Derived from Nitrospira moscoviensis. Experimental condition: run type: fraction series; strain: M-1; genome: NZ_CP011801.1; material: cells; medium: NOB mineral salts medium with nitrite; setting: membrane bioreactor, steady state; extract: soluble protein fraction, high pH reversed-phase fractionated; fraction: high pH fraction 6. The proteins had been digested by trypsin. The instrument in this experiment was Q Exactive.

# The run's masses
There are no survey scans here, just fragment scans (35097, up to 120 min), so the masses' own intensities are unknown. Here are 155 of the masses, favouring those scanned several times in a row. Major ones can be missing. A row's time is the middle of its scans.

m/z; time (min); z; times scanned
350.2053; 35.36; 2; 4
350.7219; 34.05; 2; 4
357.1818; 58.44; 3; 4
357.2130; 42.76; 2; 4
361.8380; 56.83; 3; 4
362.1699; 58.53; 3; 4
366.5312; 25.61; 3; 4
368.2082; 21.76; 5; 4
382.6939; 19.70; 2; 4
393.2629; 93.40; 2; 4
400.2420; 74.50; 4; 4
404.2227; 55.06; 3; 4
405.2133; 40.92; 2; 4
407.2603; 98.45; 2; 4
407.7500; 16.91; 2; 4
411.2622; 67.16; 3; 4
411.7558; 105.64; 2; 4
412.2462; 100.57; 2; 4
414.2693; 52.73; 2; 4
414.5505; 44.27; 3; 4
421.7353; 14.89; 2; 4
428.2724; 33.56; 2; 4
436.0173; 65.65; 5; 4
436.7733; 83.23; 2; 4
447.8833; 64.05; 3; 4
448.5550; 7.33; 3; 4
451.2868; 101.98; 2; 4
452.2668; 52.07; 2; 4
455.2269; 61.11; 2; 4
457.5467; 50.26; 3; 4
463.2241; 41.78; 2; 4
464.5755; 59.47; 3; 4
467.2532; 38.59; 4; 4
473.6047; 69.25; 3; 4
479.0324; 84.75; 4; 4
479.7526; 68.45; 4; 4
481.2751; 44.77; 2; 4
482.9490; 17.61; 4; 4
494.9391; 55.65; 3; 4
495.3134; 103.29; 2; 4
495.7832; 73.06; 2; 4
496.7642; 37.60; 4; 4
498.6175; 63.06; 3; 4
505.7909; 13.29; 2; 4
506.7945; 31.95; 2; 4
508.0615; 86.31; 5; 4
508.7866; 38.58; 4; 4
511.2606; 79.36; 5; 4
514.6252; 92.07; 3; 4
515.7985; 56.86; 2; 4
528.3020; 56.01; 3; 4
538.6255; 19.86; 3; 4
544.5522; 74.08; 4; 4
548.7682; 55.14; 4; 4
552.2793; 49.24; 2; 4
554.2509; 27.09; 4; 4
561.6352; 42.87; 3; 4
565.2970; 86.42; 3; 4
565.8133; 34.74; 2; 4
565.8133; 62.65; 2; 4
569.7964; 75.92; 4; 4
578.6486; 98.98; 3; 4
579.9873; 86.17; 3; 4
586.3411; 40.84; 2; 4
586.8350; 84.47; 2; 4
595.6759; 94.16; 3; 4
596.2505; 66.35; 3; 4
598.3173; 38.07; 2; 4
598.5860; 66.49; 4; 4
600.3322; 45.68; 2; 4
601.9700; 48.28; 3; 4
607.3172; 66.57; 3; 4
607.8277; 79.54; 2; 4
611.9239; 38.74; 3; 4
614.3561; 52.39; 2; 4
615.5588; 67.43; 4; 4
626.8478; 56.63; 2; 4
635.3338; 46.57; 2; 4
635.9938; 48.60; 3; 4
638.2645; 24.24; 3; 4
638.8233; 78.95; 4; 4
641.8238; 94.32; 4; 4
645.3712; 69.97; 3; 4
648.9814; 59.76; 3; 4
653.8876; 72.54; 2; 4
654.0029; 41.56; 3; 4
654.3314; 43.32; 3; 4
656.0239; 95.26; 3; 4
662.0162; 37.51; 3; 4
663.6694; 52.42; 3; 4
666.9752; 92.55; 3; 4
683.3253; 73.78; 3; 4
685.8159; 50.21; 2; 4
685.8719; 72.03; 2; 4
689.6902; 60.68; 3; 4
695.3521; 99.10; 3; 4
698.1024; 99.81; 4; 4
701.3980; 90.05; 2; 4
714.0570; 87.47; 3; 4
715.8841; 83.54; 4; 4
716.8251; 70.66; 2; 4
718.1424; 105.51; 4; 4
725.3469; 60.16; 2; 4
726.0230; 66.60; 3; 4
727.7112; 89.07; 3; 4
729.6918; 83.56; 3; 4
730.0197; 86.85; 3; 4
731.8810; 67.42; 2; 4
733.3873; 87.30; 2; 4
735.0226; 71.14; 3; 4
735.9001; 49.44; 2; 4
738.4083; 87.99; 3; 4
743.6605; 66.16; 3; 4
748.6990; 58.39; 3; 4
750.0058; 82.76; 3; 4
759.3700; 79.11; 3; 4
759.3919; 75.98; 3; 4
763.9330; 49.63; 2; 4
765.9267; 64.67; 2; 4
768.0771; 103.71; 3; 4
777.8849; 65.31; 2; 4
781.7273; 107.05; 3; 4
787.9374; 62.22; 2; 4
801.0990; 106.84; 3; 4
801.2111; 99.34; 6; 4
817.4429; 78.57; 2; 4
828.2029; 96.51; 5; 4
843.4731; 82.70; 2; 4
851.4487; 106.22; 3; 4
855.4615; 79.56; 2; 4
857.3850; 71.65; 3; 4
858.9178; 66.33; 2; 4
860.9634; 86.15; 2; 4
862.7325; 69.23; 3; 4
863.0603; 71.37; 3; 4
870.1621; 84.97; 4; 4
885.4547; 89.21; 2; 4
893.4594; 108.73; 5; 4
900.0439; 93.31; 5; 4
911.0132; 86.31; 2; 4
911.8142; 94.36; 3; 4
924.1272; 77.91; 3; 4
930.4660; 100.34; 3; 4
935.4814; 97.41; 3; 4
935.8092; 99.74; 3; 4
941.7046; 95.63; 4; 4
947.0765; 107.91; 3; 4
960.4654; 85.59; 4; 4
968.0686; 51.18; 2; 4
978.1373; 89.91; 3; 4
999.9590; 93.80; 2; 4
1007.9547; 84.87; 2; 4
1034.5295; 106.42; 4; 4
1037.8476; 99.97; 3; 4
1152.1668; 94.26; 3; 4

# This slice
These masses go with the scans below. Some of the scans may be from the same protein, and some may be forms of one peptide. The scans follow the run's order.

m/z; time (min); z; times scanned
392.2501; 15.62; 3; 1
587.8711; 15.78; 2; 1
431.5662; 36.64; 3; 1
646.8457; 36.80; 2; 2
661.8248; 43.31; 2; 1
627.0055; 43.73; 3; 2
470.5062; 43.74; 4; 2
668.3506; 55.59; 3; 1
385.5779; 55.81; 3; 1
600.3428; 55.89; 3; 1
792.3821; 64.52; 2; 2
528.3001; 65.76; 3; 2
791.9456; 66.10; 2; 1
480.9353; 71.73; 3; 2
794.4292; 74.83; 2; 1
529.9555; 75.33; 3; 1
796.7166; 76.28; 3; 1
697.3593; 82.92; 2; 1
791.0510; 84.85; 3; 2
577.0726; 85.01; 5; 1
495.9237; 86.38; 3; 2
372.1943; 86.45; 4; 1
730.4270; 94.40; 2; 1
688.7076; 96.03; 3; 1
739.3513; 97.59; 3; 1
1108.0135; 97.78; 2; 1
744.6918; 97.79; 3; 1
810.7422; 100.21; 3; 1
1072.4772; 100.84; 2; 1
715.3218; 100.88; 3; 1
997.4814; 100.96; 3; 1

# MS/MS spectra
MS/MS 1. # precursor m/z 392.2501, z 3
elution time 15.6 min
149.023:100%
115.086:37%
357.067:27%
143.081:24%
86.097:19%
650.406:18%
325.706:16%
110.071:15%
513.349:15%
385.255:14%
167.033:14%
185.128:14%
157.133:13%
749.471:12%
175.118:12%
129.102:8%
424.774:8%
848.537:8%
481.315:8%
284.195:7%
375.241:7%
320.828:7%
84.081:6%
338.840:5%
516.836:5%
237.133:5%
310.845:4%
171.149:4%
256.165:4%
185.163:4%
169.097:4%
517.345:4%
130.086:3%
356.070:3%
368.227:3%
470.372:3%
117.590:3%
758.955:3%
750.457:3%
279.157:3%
Fragment annotation: 175.118 y1, 385.255 y3, 513.349 y4, 650.406 y5, 325.706 y5^2, 749.471 y6, 375.241 y6^2, 848.537 y7, 424.774 y7^2, 481.315 y8^2, 516.836 y9^2, 143.081 b2, 368.227 y3-NH3, 115.086 a2, 157.133 internal AI-CO, 185.128 internal AI, 237.133 internal VH, 256.165 internal AAI, 284.195 internal AIV, 84.081 imm(K-NH3), 86.097 imm(L/I), 110.071 imm(H)
Likeliest peptide: AAAIVVHKPLR - 0.99

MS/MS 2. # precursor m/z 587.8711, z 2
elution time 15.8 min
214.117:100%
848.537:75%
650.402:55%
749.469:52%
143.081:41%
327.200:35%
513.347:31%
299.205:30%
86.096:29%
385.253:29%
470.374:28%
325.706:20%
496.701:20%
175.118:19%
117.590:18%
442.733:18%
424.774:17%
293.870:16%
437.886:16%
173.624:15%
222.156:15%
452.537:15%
Same neutral mass as scan 1, at another charge and at about the same time. Recurring here: scan 1's y1, y3, y4, y5, y5^2, y6, y7 and y7^2.
Fragment annotation: 175.118 y1, 385.253 y3, 513.347 y4, 650.402 y5, 325.706 y5^2, 749.469 y6, 848.537 y7, 424.774 y7^2, 143.081 b2, 214.117 b3, 327.200 b4, 299.205 a4, 86.096 imm(L/I)
Likeliest peptide: AAAIVVHKPLR - 0.99

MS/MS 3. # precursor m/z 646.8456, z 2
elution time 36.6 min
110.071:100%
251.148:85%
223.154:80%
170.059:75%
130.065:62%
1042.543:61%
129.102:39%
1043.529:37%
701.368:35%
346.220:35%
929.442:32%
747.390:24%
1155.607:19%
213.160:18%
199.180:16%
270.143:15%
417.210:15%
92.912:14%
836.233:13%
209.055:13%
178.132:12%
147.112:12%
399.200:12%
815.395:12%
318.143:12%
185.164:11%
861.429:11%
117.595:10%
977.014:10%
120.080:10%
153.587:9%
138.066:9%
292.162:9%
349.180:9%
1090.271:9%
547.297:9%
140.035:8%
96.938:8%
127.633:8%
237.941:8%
Fragment annotation: 547.297 y4, 701.368 y6, 1042.543 y9, 251.148 b2, 346.220 b3-H2O, 223.154 a2, 110.071 imm(H)
Likeliest peptide: HLLNNPGLMQR - 0.90

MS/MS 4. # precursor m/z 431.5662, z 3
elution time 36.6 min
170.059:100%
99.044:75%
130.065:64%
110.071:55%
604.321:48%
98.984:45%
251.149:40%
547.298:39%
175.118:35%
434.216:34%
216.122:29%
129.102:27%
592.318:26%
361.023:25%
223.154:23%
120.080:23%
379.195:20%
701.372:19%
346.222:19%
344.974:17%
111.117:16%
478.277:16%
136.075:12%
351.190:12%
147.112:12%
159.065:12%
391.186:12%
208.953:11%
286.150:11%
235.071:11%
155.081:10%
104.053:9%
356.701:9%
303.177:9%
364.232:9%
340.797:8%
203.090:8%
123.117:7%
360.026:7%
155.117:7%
The same neutral mass as scan 3, at another charge and at about the same time. The peaks in common include scan 3's b2, y4 and y6.
Fragment annotation: 175.118 y1, 303.177 y2, 434.216 y3, 547.298 y4, 604.321 y5, 701.372 y6, 351.190 y6^2, 251.149 b2, 364.232 b3, 478.277 b4, 592.318 b5, 286.150 y2-NH3, 346.222 b3-H2O, 223.154 a2, 155.081 internal PG, 104.053 imm(M), 110.071 imm(H)
Likeliest peptide: HLLNNPGLMQR - 0.99

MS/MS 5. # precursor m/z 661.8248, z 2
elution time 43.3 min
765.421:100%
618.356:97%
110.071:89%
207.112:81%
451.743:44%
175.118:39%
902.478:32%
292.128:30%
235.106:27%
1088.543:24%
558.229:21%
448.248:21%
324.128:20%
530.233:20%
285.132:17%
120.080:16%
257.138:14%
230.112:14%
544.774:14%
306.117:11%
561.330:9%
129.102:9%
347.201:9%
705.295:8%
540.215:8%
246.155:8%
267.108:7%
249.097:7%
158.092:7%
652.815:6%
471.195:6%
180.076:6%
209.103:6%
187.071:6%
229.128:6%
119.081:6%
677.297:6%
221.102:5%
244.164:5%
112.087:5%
Fragment annotation: 175.118 y1, 246.155 y2, 347.201 y3, 448.248 y4, 561.330 y5, 618.356 y6, 765.421 y7, 902.478 y8, 451.743 y8^2, 1088.543 y10, 544.774 y10^2, 235.106 b2, 292.128 b3, 558.229 b5, 705.295 b6, 158.092 y1-NH3, 229.128 y2-NH3, 540.215 b5-H2O, 207.112 a2, 530.233 a5, 677.297 a6, 652.815 parent-H2O^2, 187.071 internal GE, 249.097 internal EH-H2O, 257.138 internal HF-CO, 267.108 internal EH, 285.132 internal HF, 306.117 internal GEH-H2O, 324.128 internal GEH, 471.195 internal FGEH, 110.071 imm(H), 112.087 imm(R-NH3), 120.080 imm(F)
Likeliest peptide: SFGEHFGITTAR - 0.99

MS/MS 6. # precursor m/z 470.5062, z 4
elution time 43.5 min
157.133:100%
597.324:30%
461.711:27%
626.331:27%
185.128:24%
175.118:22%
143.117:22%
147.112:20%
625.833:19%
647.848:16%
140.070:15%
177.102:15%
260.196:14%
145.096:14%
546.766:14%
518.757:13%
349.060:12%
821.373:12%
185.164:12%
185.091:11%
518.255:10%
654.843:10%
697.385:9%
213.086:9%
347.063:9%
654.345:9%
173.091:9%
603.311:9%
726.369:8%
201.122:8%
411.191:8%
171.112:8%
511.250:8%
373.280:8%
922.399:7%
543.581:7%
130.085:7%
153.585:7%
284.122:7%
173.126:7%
Fragment annotation: 147.112 y1, 260.196 y2, 373.280 y3, 597.324 y10^2, 647.848 y11^2, 697.385 y12^2, 185.128 b2, 130.085 y1-NH3, 157.133 a2
Likeliest peptide: ALETAVTPRPMSHDLIK - 0.90

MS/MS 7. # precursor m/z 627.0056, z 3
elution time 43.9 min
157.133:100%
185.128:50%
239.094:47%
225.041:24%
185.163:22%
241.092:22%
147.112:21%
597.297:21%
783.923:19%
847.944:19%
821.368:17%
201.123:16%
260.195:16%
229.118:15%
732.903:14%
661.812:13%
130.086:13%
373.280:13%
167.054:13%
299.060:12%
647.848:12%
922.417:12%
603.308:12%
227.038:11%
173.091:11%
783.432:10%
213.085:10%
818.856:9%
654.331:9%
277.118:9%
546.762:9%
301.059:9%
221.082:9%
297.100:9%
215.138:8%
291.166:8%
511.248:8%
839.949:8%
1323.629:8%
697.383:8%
Same neutral mass as scan 6, in a different charge state and at about the same time. Shared peaks include that scan's b2, y1, y2, y3, y11^2 and y12^2.
Fragment annotation: 147.112 y1, 260.195 y2, 373.280 y3, 647.848 y11^2, 697.383 y12^2, 732.903 y13^2, 847.944 y15^2, 185.128 b2, 783.432 b8, 130.086 y1-NH3, 157.133 a2, 173.091 internal TA, 201.123 internal VT, 229.118 internal DL
Likeliest peptide: ALETAVTPRPMSHDLIK - 0.99

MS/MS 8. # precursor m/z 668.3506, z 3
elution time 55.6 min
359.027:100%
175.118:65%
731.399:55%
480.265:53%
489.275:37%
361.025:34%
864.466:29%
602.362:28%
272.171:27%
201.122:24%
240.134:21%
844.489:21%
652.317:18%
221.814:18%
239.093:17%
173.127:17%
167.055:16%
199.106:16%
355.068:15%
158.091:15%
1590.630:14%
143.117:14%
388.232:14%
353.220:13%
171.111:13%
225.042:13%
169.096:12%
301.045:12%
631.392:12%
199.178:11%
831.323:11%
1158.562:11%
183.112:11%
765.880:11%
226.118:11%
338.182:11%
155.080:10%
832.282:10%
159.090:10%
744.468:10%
Fragment annotation: 175.118 y1, 388.232 y3, 489.275 y4, 602.362 y5, 731.399 y6, 844.489 y7, 1158.562 b11, 158.091 y1-NH3, 155.080 b2-H2O
Likeliest peptide: ATDTPQKTDSLIELTVNR via the M+1 peak - 0.90

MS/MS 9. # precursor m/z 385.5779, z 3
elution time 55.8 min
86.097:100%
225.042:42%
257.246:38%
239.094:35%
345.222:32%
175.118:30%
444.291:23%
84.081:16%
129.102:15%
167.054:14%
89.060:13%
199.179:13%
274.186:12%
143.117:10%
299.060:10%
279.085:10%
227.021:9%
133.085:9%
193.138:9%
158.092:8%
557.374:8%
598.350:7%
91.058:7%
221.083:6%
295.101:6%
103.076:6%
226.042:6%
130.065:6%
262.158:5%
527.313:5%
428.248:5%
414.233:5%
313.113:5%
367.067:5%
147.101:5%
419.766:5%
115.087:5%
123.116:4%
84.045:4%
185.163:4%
Fragment annotation: 175.118 y1, 345.222 y3, 444.291 y4, 557.374 y5, 414.233 b4, 527.313 b5, 598.350 b6, 158.092 y1-NH3, 143.117 a2, 428.248 internal KDLA, 84.081 imm(K-NH3), 86.097 imm(L/I)
Likeliest peptide: GIKDLALVGIR - 0.99

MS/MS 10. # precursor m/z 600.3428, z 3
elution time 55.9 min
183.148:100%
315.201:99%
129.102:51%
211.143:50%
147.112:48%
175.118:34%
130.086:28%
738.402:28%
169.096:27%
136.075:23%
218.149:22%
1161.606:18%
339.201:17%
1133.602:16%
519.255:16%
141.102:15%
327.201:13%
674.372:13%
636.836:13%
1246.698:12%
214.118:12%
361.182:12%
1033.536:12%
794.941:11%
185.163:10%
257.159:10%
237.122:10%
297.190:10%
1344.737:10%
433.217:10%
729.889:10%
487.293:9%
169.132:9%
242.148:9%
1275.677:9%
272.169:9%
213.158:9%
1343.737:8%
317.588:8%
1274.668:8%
Fragment annotation: 147.112 y1, 218.149 y2, 315.201 y3, 674.372 y12^2, 738.402 y13^2, 794.941 y14^2, 211.143 b2, 129.102 y1-H2O, 130.086 y1-NH3, 297.190 y3-H2O, 729.889 y13-NH3^2, 183.148 a2, 141.102 internal PA-CO, 169.096 internal PA, 242.148 internal IQ, 339.201 internal PIQ, 136.075 imm(Y)
Likeliest peptide: IPIQYVRPPTYGVPAK - 0.90

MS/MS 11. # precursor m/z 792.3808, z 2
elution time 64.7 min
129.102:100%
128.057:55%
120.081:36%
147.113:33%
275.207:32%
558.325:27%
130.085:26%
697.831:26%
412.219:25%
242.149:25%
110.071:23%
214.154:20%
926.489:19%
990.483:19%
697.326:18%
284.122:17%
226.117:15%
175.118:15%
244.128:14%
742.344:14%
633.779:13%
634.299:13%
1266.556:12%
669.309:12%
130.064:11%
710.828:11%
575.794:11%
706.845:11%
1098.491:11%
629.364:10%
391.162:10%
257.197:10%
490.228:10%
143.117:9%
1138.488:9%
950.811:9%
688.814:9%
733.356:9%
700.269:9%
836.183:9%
Fragment annotation: 175.118 y1, 742.344 b7, 1098.491 b11
Likeliest peptide: KQPDSGETPSAPVDR - 0.55

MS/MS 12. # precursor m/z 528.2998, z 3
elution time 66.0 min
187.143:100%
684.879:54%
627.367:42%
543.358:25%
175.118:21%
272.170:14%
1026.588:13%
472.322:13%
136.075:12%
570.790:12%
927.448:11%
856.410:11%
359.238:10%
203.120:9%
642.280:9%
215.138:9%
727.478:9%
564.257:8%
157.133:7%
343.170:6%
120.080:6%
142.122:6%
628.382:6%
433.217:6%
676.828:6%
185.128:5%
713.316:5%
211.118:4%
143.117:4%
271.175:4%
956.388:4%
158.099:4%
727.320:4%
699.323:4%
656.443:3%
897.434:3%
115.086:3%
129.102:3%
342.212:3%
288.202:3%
Fragment annotation: 175.118 y1, 288.202 y2, 359.238 y3, 472.322 y4, 543.358 y5, 656.443 y6, 727.478 y7, 1026.588 y10, 627.367 y12^2, 684.879 y13^2, 215.138 b2, 856.410 b8, 927.448 b9, 271.175 y2-NH3, 342.212 y3-NH3, 187.143 a2, 157.133 internal AI-CO, 185.128 internal AI, 343.170 internal DAR
Likeliest peptide: TIDARPSDAIALALR - 0.99

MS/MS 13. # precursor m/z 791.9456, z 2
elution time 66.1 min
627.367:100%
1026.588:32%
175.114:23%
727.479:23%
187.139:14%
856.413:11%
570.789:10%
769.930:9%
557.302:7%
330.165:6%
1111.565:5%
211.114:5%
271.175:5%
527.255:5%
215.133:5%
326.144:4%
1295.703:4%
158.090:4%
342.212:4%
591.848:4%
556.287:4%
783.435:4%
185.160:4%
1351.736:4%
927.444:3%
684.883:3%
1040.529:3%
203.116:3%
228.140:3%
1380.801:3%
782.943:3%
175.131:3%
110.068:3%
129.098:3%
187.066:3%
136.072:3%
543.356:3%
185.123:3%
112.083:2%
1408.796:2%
Same neutral mass as scan 12, in a different charge state and at about the same time. The peaks in common include scan 12's b8, b9, y5, y7, y10, y12^2 and y13^2.
Fragment annotation: 543.356 y5, 727.479 y7, 1026.588 y10, 591.848 y11^2, 627.367 y12^2, 684.883 y13^2, 330.165 b3, 557.302 b5, 856.413 b8, 927.444 b9, 1040.529 b10, 1111.565 b11, 556.287 b11^2, 1295.703 b13, 158.090 y1-NH3, 271.175 y2-NH3, 342.212 y3-NH3, 1351.736 y13-NH3, 782.943 parent-H2O^2, 783.435 parent-NH3^2
Likeliest peptide: TIDARPSDAIALALR - 0.99

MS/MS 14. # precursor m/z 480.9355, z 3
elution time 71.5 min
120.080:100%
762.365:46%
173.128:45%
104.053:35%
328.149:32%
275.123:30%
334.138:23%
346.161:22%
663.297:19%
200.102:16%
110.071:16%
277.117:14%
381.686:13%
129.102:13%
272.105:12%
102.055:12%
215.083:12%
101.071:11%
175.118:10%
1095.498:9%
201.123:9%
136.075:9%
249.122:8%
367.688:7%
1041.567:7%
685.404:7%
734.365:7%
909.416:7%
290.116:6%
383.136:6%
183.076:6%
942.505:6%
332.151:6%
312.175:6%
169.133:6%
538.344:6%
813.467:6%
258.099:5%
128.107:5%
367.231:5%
Fragment annotation: 175.118 y1, 312.175 y2, 538.344 y4, 685.404 y5, 813.467 y6, 942.505 y7, 1041.567 y8, 201.123 b2, 173.128 a2, 101.071 imm(Q), 102.055 imm(E), 110.071 imm(H), 120.080 imm(F)
Likeliest peptide: TVAQVEQFLLHR - 0.99

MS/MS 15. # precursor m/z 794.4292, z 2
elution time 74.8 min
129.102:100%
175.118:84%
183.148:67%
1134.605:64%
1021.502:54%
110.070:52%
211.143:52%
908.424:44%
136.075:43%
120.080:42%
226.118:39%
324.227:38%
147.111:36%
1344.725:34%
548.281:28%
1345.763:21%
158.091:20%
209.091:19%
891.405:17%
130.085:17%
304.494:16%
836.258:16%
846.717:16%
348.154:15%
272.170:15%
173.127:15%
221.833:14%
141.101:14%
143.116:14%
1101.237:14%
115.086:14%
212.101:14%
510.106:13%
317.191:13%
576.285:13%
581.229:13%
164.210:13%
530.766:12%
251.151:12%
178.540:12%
Fragment annotation: 175.118 y1, 548.281 y4, 908.424 y7, 1021.502 y8, 1134.605 y9, 1344.725 y11, 158.091 y1-NH3, 891.405 y7-NH3, 226.118 b2-H2O, 324.227 internal PIL, 120.080 imm(F)
Likeliest peptide: DKPILLQMTPFER - 0.95

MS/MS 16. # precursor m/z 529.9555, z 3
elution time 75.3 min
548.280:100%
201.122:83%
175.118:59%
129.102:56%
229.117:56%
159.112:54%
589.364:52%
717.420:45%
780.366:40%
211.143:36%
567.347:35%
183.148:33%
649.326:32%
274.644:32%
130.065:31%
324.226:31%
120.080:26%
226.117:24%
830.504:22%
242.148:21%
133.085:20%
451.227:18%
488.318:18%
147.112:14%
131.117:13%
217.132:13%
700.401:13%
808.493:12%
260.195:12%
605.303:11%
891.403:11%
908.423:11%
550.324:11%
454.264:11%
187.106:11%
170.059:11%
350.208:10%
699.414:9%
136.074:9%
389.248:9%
Same neutral mass as scan 15, in a different charge state. Recurring here: that scan's y1, y4 and y7.
Fragment annotation: 175.118 y1, 451.227 y3, 226.117 y3^2, 548.280 y4, 274.644 y4^2, 649.326 y5, 780.366 y6, 908.423 y7, 454.264 b4, 567.347 b5, 808.493 b7, 891.403 y7-NH3, 550.324 b5-NH3, 324.226 internal PIL, 120.080 imm(F)
Likeliest peptide: DKPILLQMTPFER - 0.99

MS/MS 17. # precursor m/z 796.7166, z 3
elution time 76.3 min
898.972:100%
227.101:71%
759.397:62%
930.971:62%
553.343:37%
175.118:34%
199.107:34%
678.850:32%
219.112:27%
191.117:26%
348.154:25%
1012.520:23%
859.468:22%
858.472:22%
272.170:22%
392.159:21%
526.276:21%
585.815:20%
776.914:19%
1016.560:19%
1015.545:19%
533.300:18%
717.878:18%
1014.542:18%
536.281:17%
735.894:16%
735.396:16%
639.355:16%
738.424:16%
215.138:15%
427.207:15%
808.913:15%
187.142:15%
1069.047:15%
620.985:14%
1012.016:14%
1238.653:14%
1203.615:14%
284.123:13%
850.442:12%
Fragment annotation: 175.118 y1, 1014.542 y9, 536.281 y10^2, 585.815 y11^2, 678.850 y12^2, 735.396 y13^2, 808.913 y14^2, 930.971 y16^2, 776.914 y14-CH4SO^2, 898.972 y16-CH4SO^2, 284.123 internal GPE, 735.894 y13^2 M+1, 1015.545 y9 M+1
Likeliest peptide: ADGGPEPFM(ox)IWVGAPEGESIRR via the M+1 peak - 0.90

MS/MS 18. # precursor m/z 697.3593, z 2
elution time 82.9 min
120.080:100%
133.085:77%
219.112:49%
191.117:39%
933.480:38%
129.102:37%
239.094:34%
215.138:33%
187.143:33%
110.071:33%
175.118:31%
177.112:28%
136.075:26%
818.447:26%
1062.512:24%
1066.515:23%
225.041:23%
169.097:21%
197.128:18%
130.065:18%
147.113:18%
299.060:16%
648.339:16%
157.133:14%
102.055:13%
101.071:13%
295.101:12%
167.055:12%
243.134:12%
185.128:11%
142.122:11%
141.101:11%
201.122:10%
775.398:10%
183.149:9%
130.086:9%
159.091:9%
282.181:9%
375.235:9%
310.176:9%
Fragment annotation: 175.118 y1, 375.235 y3, 648.339 y5, 818.447 y7, 933.480 y8, 1062.512 y9, 219.112 b2, 191.117 a2, 102.055 imm(E), 120.080 imm(F)
Likeliest peptide: FALEDGLC(cam)LVTR - 0.99

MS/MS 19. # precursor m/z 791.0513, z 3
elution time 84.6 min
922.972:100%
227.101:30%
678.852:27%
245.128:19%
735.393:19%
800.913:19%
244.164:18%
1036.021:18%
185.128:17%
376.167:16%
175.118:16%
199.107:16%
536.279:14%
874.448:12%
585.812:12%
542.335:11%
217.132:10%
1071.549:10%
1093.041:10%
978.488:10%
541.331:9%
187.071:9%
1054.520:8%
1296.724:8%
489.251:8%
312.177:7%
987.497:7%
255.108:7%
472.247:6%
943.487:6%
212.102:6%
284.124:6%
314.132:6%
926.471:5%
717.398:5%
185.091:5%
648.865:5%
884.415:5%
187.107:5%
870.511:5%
Fragment annotation: 175.118 y1, 717.398 y6, 943.487 y8, 472.247 y8^2, 1071.549 y10, 536.279 y10^2, 585.812 y11^2, 678.852 y12^2, 735.393 y13^2, 800.913 y14^2, 874.448 y15^2, 922.972 y16^2, 987.497 y17^2, 1036.021 y18^2, 1093.041 y20^2, 187.071 b2, 926.471 y8-NH3, 1054.520 y10-NH3, 978.488 y17-H2O^2, 199.107 internal PE-CO, 212.102 internal GGP, 217.132 internal PF-CO, 227.101 internal PE, 245.128 internal PF, 284.124 internal GPE, 376.167 internal PFM, 489.251 internal PFMI
Likeliest peptide: ADGGPEPFMIWVGAPEGESIRR - 0.99

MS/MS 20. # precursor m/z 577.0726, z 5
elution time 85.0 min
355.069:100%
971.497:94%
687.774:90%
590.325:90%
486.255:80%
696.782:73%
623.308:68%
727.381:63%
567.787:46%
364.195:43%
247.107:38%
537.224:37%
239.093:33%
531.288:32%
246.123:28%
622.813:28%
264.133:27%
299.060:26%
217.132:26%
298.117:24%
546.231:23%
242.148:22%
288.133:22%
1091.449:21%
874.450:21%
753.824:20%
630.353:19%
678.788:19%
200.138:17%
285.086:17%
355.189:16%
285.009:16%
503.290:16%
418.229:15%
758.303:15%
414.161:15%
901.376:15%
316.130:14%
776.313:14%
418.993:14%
Fragment annotation: 503.290 y4, 590.325 y5, 727.381 y6, 364.195 y6^2, 874.450 y7, 971.497 y8, 486.255 y8^2, 567.787 y9^2, 316.130 b2, 776.313 b6, 1091.449 b9, 546.231 b9^2, 696.782 b11^2, 355.189 y6-H2O^2, 622.813 y10-H2O^2, 623.308 y10-NH3^2, 298.117 b2-H2O, 758.303 b6-H2O, 537.224 b9-H2O^2, 687.774 b11-H2O^2, 288.133 a2, 242.148 internal LQ
Likeliest peptide: EWAHDHSVEWDLLQYPFHSSLQR via the M+1 peak - 0.90

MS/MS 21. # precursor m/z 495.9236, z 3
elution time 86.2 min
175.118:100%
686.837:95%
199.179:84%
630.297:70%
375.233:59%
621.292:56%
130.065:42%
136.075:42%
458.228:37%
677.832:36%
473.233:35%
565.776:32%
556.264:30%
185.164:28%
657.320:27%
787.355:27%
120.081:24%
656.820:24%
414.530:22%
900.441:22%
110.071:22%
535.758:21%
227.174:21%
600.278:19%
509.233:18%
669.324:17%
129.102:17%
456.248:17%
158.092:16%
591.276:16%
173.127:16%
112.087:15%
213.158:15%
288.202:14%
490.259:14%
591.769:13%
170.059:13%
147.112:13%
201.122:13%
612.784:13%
Fragment annotation: 175.118 y1, 565.776 y8^2, 630.297 y9^2, 686.837 y10^2, 458.228 y10^3, 227.174 b2, 158.092 y1-NH3, 621.292 y9-H2O^2, 677.832 y10-H2O^2, 199.179 a2, 112.087 imm(R-NH3)
Likeliest peptide: LLERC(cam)PEERQR - 0.90

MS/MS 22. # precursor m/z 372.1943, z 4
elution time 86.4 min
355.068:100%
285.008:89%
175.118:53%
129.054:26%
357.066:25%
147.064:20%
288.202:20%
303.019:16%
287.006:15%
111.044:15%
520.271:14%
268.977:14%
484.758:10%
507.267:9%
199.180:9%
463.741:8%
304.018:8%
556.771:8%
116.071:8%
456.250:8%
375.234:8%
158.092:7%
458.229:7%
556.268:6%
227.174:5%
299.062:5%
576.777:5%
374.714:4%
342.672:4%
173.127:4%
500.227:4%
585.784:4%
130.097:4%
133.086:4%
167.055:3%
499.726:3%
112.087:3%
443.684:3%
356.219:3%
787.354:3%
The same neutral mass as scan 21, in a different charge state and at about the same time. The peaks in common include scan 21's b2, y1 and y10^3.
Fragment annotation: 175.118 y1, 458.229 y10^3, 227.174 b2, 356.219 b3, 158.092 y1-NH3, 556.771 y8-H2O^2, 199.180 a2, 112.087 imm(R-NH3)
Likeliest peptide: LLERC(cam)PEERQR - 0.90

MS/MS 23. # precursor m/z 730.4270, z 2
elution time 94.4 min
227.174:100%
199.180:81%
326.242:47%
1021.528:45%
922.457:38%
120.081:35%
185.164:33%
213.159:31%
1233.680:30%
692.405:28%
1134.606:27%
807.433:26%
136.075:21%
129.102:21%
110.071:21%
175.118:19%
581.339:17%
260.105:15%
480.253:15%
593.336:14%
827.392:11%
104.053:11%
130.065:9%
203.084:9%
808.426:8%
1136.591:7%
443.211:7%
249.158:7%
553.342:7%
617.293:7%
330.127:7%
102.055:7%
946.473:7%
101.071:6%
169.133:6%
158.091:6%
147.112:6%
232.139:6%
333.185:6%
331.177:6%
Fragment annotation: 175.118 y1, 232.139 y2, 333.185 y3, 480.253 y4, 593.336 y5, 692.405 y6, 807.433 y7, 922.457 y8, 1021.528 y9, 1134.606 y10, 1233.680 y11, 227.174 b2, 326.242 b3, 158.091 y1-NH3, 199.180 a2, 185.164 internal IV-CO, 213.159 internal IV, 330.127 internal VDD, 443.211 internal LVDD, 120.081 imm(F)
Likeliest peptide: IIVLVDDVLFTGR - 0.99

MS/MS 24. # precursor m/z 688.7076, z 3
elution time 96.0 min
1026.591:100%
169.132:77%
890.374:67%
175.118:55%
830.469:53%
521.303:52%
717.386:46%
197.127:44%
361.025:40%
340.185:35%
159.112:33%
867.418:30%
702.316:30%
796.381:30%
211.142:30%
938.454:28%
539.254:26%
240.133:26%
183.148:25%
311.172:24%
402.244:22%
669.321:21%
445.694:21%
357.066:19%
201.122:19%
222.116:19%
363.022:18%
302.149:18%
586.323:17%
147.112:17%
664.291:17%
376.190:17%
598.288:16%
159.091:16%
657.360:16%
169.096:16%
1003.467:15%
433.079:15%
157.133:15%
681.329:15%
Fragment annotation: 175.118 y1, 402.244 y3, 717.386 y6, 830.469 y7, 1026.591 y9, 169.096 b2, 796.381 b9, 867.418 b10, 938.454 b11
Likeliest peptide: APTPSAAAEAAVPVLSEVLNR via the M+1 peak - 0.90

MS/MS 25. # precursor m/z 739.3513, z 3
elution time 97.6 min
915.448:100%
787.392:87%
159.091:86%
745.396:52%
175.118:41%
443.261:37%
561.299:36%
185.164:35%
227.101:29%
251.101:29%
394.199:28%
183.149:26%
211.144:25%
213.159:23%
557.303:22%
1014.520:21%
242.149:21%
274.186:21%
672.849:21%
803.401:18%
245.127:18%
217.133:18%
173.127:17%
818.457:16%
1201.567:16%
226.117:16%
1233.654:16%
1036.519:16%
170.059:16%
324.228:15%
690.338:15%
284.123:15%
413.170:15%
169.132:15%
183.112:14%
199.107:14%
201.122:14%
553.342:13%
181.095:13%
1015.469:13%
Fragment annotation: 175.118 y1, 561.299 y5, 690.338 y6, 787.392 y7, 394.199 y7^2, 915.448 y9, 1014.520 y10, 173.127 internal SI-CO, 183.112 internal SI-H2O, 199.107 internal PE-CO, 201.122 internal SI, 217.133 internal PF-CO, 226.117 internal GAP, 227.101 internal PE, 245.127 internal PF, 284.123 internal GPE, 159.091 imm(W)
Likeliest peptide: ADGGPEPFMIWVGAPEGESIR via the M+1 peak - 0.90

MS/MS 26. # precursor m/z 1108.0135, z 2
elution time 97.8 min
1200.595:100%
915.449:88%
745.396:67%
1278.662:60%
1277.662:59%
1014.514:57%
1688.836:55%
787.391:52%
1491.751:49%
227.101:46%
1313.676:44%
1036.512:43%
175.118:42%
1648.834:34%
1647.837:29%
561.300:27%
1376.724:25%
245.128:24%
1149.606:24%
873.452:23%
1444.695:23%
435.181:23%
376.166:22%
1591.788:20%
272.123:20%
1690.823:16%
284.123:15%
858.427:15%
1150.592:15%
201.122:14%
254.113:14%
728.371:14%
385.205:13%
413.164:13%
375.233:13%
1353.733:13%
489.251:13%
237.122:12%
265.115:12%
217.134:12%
Fragment annotation: 175.118 y1, 375.233 y3, 561.300 y5, 787.391 y7, 858.427 y8, 915.449 y9, 1014.514 y10, 1200.595 y11, 1313.676 y12, 1591.788 y14, 1688.836 y15, 201.122 internal SI, 217.134 internal PF-CO, 227.101 internal PE, 245.128 internal PF, 284.123 internal GPE, 376.166 internal PFM, 413.164 internal PEGE, 489.251 internal PFMI
Likeliest peptide: ADGGPEPFMIWVGAPEGESIR - 0.90

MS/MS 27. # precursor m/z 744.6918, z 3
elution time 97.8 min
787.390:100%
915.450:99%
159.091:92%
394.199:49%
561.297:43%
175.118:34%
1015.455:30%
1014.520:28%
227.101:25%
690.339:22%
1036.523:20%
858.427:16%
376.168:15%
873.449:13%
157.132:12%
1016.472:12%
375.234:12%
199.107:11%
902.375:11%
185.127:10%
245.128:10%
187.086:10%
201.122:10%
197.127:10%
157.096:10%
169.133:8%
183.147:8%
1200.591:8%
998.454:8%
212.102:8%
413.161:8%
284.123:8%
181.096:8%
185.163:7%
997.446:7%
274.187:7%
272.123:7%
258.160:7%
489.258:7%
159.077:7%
Fragment annotation: 175.118 y1, 375.234 y3, 561.297 y5, 690.339 y6, 787.390 y7, 394.199 y7^2, 858.427 y8, 915.450 y9, 1014.520 y10, 902.375 b9, 1015.455 b10, 997.446 b10-H2O, 159.077 a2, 157.096 internal VG, 199.107 internal PE-CO, 201.122 internal SI, 212.102 internal GGP, 227.101 internal PE, 245.128 internal PF, 284.123 internal GPE, 376.168 internal PFM, 159.091 imm(W), 998.454 b10-H2O M+1
Likeliest peptide: ADGGPEPFMIW(ox)VGAPEGESIR via the M+1 peak - 0.75; or ADGGPEPFM(ox)IWVGAPEGESIR via the M+1 peak - 0.15
Positional isomers that this scan does not fully resolve.

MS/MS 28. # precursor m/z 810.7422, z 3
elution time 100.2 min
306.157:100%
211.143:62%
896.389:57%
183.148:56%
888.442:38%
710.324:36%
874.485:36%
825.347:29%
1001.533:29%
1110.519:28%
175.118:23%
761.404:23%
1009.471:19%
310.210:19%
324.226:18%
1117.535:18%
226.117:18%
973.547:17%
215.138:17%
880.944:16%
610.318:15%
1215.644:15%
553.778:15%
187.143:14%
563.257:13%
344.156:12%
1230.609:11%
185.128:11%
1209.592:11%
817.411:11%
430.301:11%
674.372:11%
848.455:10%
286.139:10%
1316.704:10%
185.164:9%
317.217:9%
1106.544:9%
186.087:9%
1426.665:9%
Fragment annotation: 175.118 y1, 306.157 y2, 563.257 y5, 710.324 y6, 825.347 y7, 896.389 y8, 1009.471 y9, 1110.519 y10, 1209.592 y11, 211.143 b2, 324.226 b3, 610.318 b12^2, 183.148 a2, 185.128 internal LA, 187.143 internal TL-CO, 215.138 internal TL, 310.210 internal PIV
Likeliest peptide: LPIVSAVGHETDVTLADFAADMR via the M+2 peak - 0.99

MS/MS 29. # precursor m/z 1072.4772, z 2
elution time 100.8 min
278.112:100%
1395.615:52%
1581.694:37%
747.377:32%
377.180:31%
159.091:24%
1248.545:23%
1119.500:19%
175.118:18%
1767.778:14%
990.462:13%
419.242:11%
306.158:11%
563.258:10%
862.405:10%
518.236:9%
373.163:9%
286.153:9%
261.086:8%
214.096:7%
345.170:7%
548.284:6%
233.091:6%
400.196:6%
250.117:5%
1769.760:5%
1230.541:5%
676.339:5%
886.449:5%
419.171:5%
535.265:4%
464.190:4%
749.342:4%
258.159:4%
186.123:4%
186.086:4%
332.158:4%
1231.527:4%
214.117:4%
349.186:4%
Fragment annotation: 175.118 y1, 306.158 y2, 419.242 y3, 548.284 y4, 676.339 y5, 747.377 y6, 862.405 y7, 990.462 y8, 1119.500 y9, 1248.545 y10, 1395.615 y11, 1581.694 y12, 1767.778 y13, 278.112 b2, 377.180 b3, 563.258 b4, 749.342 b5, 1230.541 y10-H2O, 1231.527 y10-NH3, 261.086 b2-NH3, 250.117 a2, 349.186 a3, 535.265 a4, 186.123 internal NV-CO, 214.117 internal NV, 258.159 internal VW-CO, 286.153 internal VW, 345.170 internal WW-CO, 373.163 internal WW, 400.196 internal NVW, 159.091 imm(W)
Likeliest peptide: YNVWWFEEQDAQELMR - 0.99

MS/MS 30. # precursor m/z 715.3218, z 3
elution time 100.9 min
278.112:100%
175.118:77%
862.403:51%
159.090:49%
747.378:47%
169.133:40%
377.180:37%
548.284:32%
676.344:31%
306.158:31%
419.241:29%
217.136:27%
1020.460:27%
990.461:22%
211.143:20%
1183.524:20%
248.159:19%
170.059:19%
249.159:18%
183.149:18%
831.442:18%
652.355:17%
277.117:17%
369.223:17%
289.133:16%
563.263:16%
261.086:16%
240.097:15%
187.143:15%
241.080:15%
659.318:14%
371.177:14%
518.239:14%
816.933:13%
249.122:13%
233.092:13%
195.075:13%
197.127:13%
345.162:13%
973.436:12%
The same neutral mass as scan 29, in a different charge state and at about the same time. The peaks in common include that scan's y1, y2, y3, y4, y5, y6, y7 and y8.
Fragment annotation: 175.118 y1, 306.158 y2, 419.241 y3, 548.284 y4, 676.344 y5, 747.378 y6, 862.403 y7, 990.461 y8, 278.112 b2, 377.180 b3, 563.263 b4, 289.133 y2-NH3, 659.318 y5-NH3, 973.436 y8-NH3, 261.086 b2-NH3, 249.122 internal FE-CO, 277.117 internal FE, 159.090 imm(W)
Likeliest peptide: YNVWWFEEQDAQELMR - 0.99

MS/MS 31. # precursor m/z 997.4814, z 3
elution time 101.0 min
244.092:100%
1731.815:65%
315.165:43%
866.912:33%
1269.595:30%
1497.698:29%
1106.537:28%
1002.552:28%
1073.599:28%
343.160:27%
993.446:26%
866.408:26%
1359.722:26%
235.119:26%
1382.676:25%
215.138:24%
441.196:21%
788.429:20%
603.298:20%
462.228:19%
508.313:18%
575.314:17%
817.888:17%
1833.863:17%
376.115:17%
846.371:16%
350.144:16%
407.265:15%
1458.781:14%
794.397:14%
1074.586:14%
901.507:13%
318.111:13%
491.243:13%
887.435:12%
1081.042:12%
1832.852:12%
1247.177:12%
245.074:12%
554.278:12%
Fragment annotation: 603.298 y5, 846.371 y7, 993.446 y8, 1106.537 y9, 1269.595 y10, 1382.676 y11, 1497.698 y12, 817.888 y13^2, 1731.815 y14, 866.408 y14^2, 1832.852 y15, 244.092 b3, 343.160 b4, 315.165 a4, 215.138 internal IT, 235.119 internal PH, 245.074 internal DE, 350.144 internal PHD, 376.115 internal MDE, 866.912 y14^2 M+1, 1833.863 y15 M+1
Likeliest peptide: GADVMDEITILTPHDLYLFNEGSHFR - 0.90

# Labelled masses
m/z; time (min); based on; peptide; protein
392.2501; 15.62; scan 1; AAAIVVHKPLR; treT
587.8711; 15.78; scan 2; AAAIVVHKPLR; treT
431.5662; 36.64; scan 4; HLLNNPGLMQR; treT
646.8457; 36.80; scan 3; HLLNNPGLMQR; treT
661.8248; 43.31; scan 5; SFGEHFGITTAR; BFN domain-containing protein (A0A0K2GB60)
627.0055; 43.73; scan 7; ALETAVTPRPMSHDLIK; BFN domain-containing protein (A0A0K2GB60)
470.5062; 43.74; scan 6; ALETAVTPRPMSHDLIK; BFN domain-containing protein (A0A0K2GB60)
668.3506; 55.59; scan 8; ATDTPQKTDSLIELTVNR via the M+1 peak; BFN domain-containing protein (A0A0K2GB60)
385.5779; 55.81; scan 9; GIKDLALVGIR; pyrR
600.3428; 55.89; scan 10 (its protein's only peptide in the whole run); IPIQYVRPPTYGVPAK; Protein argonaute (A0A0K2GGQ5) (rests on one peptide)
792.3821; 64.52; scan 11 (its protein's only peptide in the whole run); KQPDSGETPSAPVDR (uncertain); Putative Flagellar protein FlaG (A0A0K2GC94), if the peptide is right (rests on one peptide)
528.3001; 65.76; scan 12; TIDARPSDAIALALR; BFN domain-containing protein (A0A0K2GB60)
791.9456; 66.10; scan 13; TIDARPSDAIALALR; BFN domain-containing protein (A0A0K2GB60)
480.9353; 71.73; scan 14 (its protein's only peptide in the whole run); TVAQVEQFLLHR; recX (rests on one peptide)
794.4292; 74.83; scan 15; DKPILLQMTPFER; treT
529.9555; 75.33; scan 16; DKPILLQMTPFER; treT
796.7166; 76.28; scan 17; ADGGPEPFM(ox)IWVGAPEGESIRR via the M+1 peak; BFN domain-containing protein (A0A0K2GB60)
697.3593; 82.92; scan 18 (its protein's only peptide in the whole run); FALEDGLC(cam)LVTR; xseA (rests on one peptide)
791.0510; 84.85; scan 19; ADGGPEPFMIWVGAPEGESIRR; BFN domain-containing protein (A0A0K2GB60)
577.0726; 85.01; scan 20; EWAHDHSVEWDLLQYPFHSSLQR via the M+1 peak; glgB
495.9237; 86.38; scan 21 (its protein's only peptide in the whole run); LLERC(cam)PEERQR; Uncharacterized protein (A0A0K2GDM1) (rests on one peptide)
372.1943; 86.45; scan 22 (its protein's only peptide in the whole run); LLERC(cam)PEERQR; Uncharacterized protein (A0A0K2GDM1) (rests on one peptide)
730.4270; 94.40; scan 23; IIVLVDDVLFTGR; pyrR
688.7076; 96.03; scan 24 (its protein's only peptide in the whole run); APTPSAAAEAAVPVLSEVLNR via the M+1 peak; xseA (rests on one peptide)
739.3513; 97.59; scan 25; ADGGPEPFMIWVGAPEGESIR via the M+1 peak; BFN domain-containing protein (A0A0K2GB60)
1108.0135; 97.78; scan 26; ADGGPEPFMIWVGAPEGESIR; BFN domain-containing protein (A0A0K2GB60)
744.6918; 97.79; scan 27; ADGGPEPFMIW(ox)VGAPEGESIR via the M+1 peak (site uncertain); BFN domain-containing protein (A0A0K2GB60)
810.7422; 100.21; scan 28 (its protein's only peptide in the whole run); LPIVSAVGHETDVTLADFAADMR via the M+2 peak; xseA (rests on one peptide)
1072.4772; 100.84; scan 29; YNVWWFEEQDAQELMR; Lipoprotein (A0A0K2GBP1)
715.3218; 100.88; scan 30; YNVWWFEEQDAQELMR; Lipoprotein (A0A0K2GBP1)
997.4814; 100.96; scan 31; GADVMDEITILTPHDLYLFNEGSHFR; glgB

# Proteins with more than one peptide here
- Scans 1, 2, 3, 4, 15 and 16: 3 peptides of Trehalose synthase (treT, A0A0K2GH21). These scans cover residues 214-226, 297-307 and 357-367 of its 401 residues.
- Scans 5, 6, 7, 8, 12, 13, 17, 19, 25, 26 and 27: 6 peptides of BFN domain-containing protein (NITMOv2_1763, A0A0K2GB60). These scans cover residues 2-19, 36-86 and 111-125 of its 162 residues.
- Scans 9 and 23: 2 peptides of Bifunctional protein PyrR (pyrR, A0A0K2GFJ4). These scans cover residues 38-48 and 106-118 of its 186 residues.
- Scans 18, 24 and 28: 3 peptides of Exodeoxyribonuclease 7 large subunit (xseA, A0A0K2GHV3). These scans cover residues 37-48 and 195-238 of its 415 residues.
- Scans 20 and 31: 2 peptides of 1,4-alpha-glucan branching enzyme GlgB (glgB, A0A0K2GH17). These scans cover residues 7-32 and 494-516 of its 645 residues.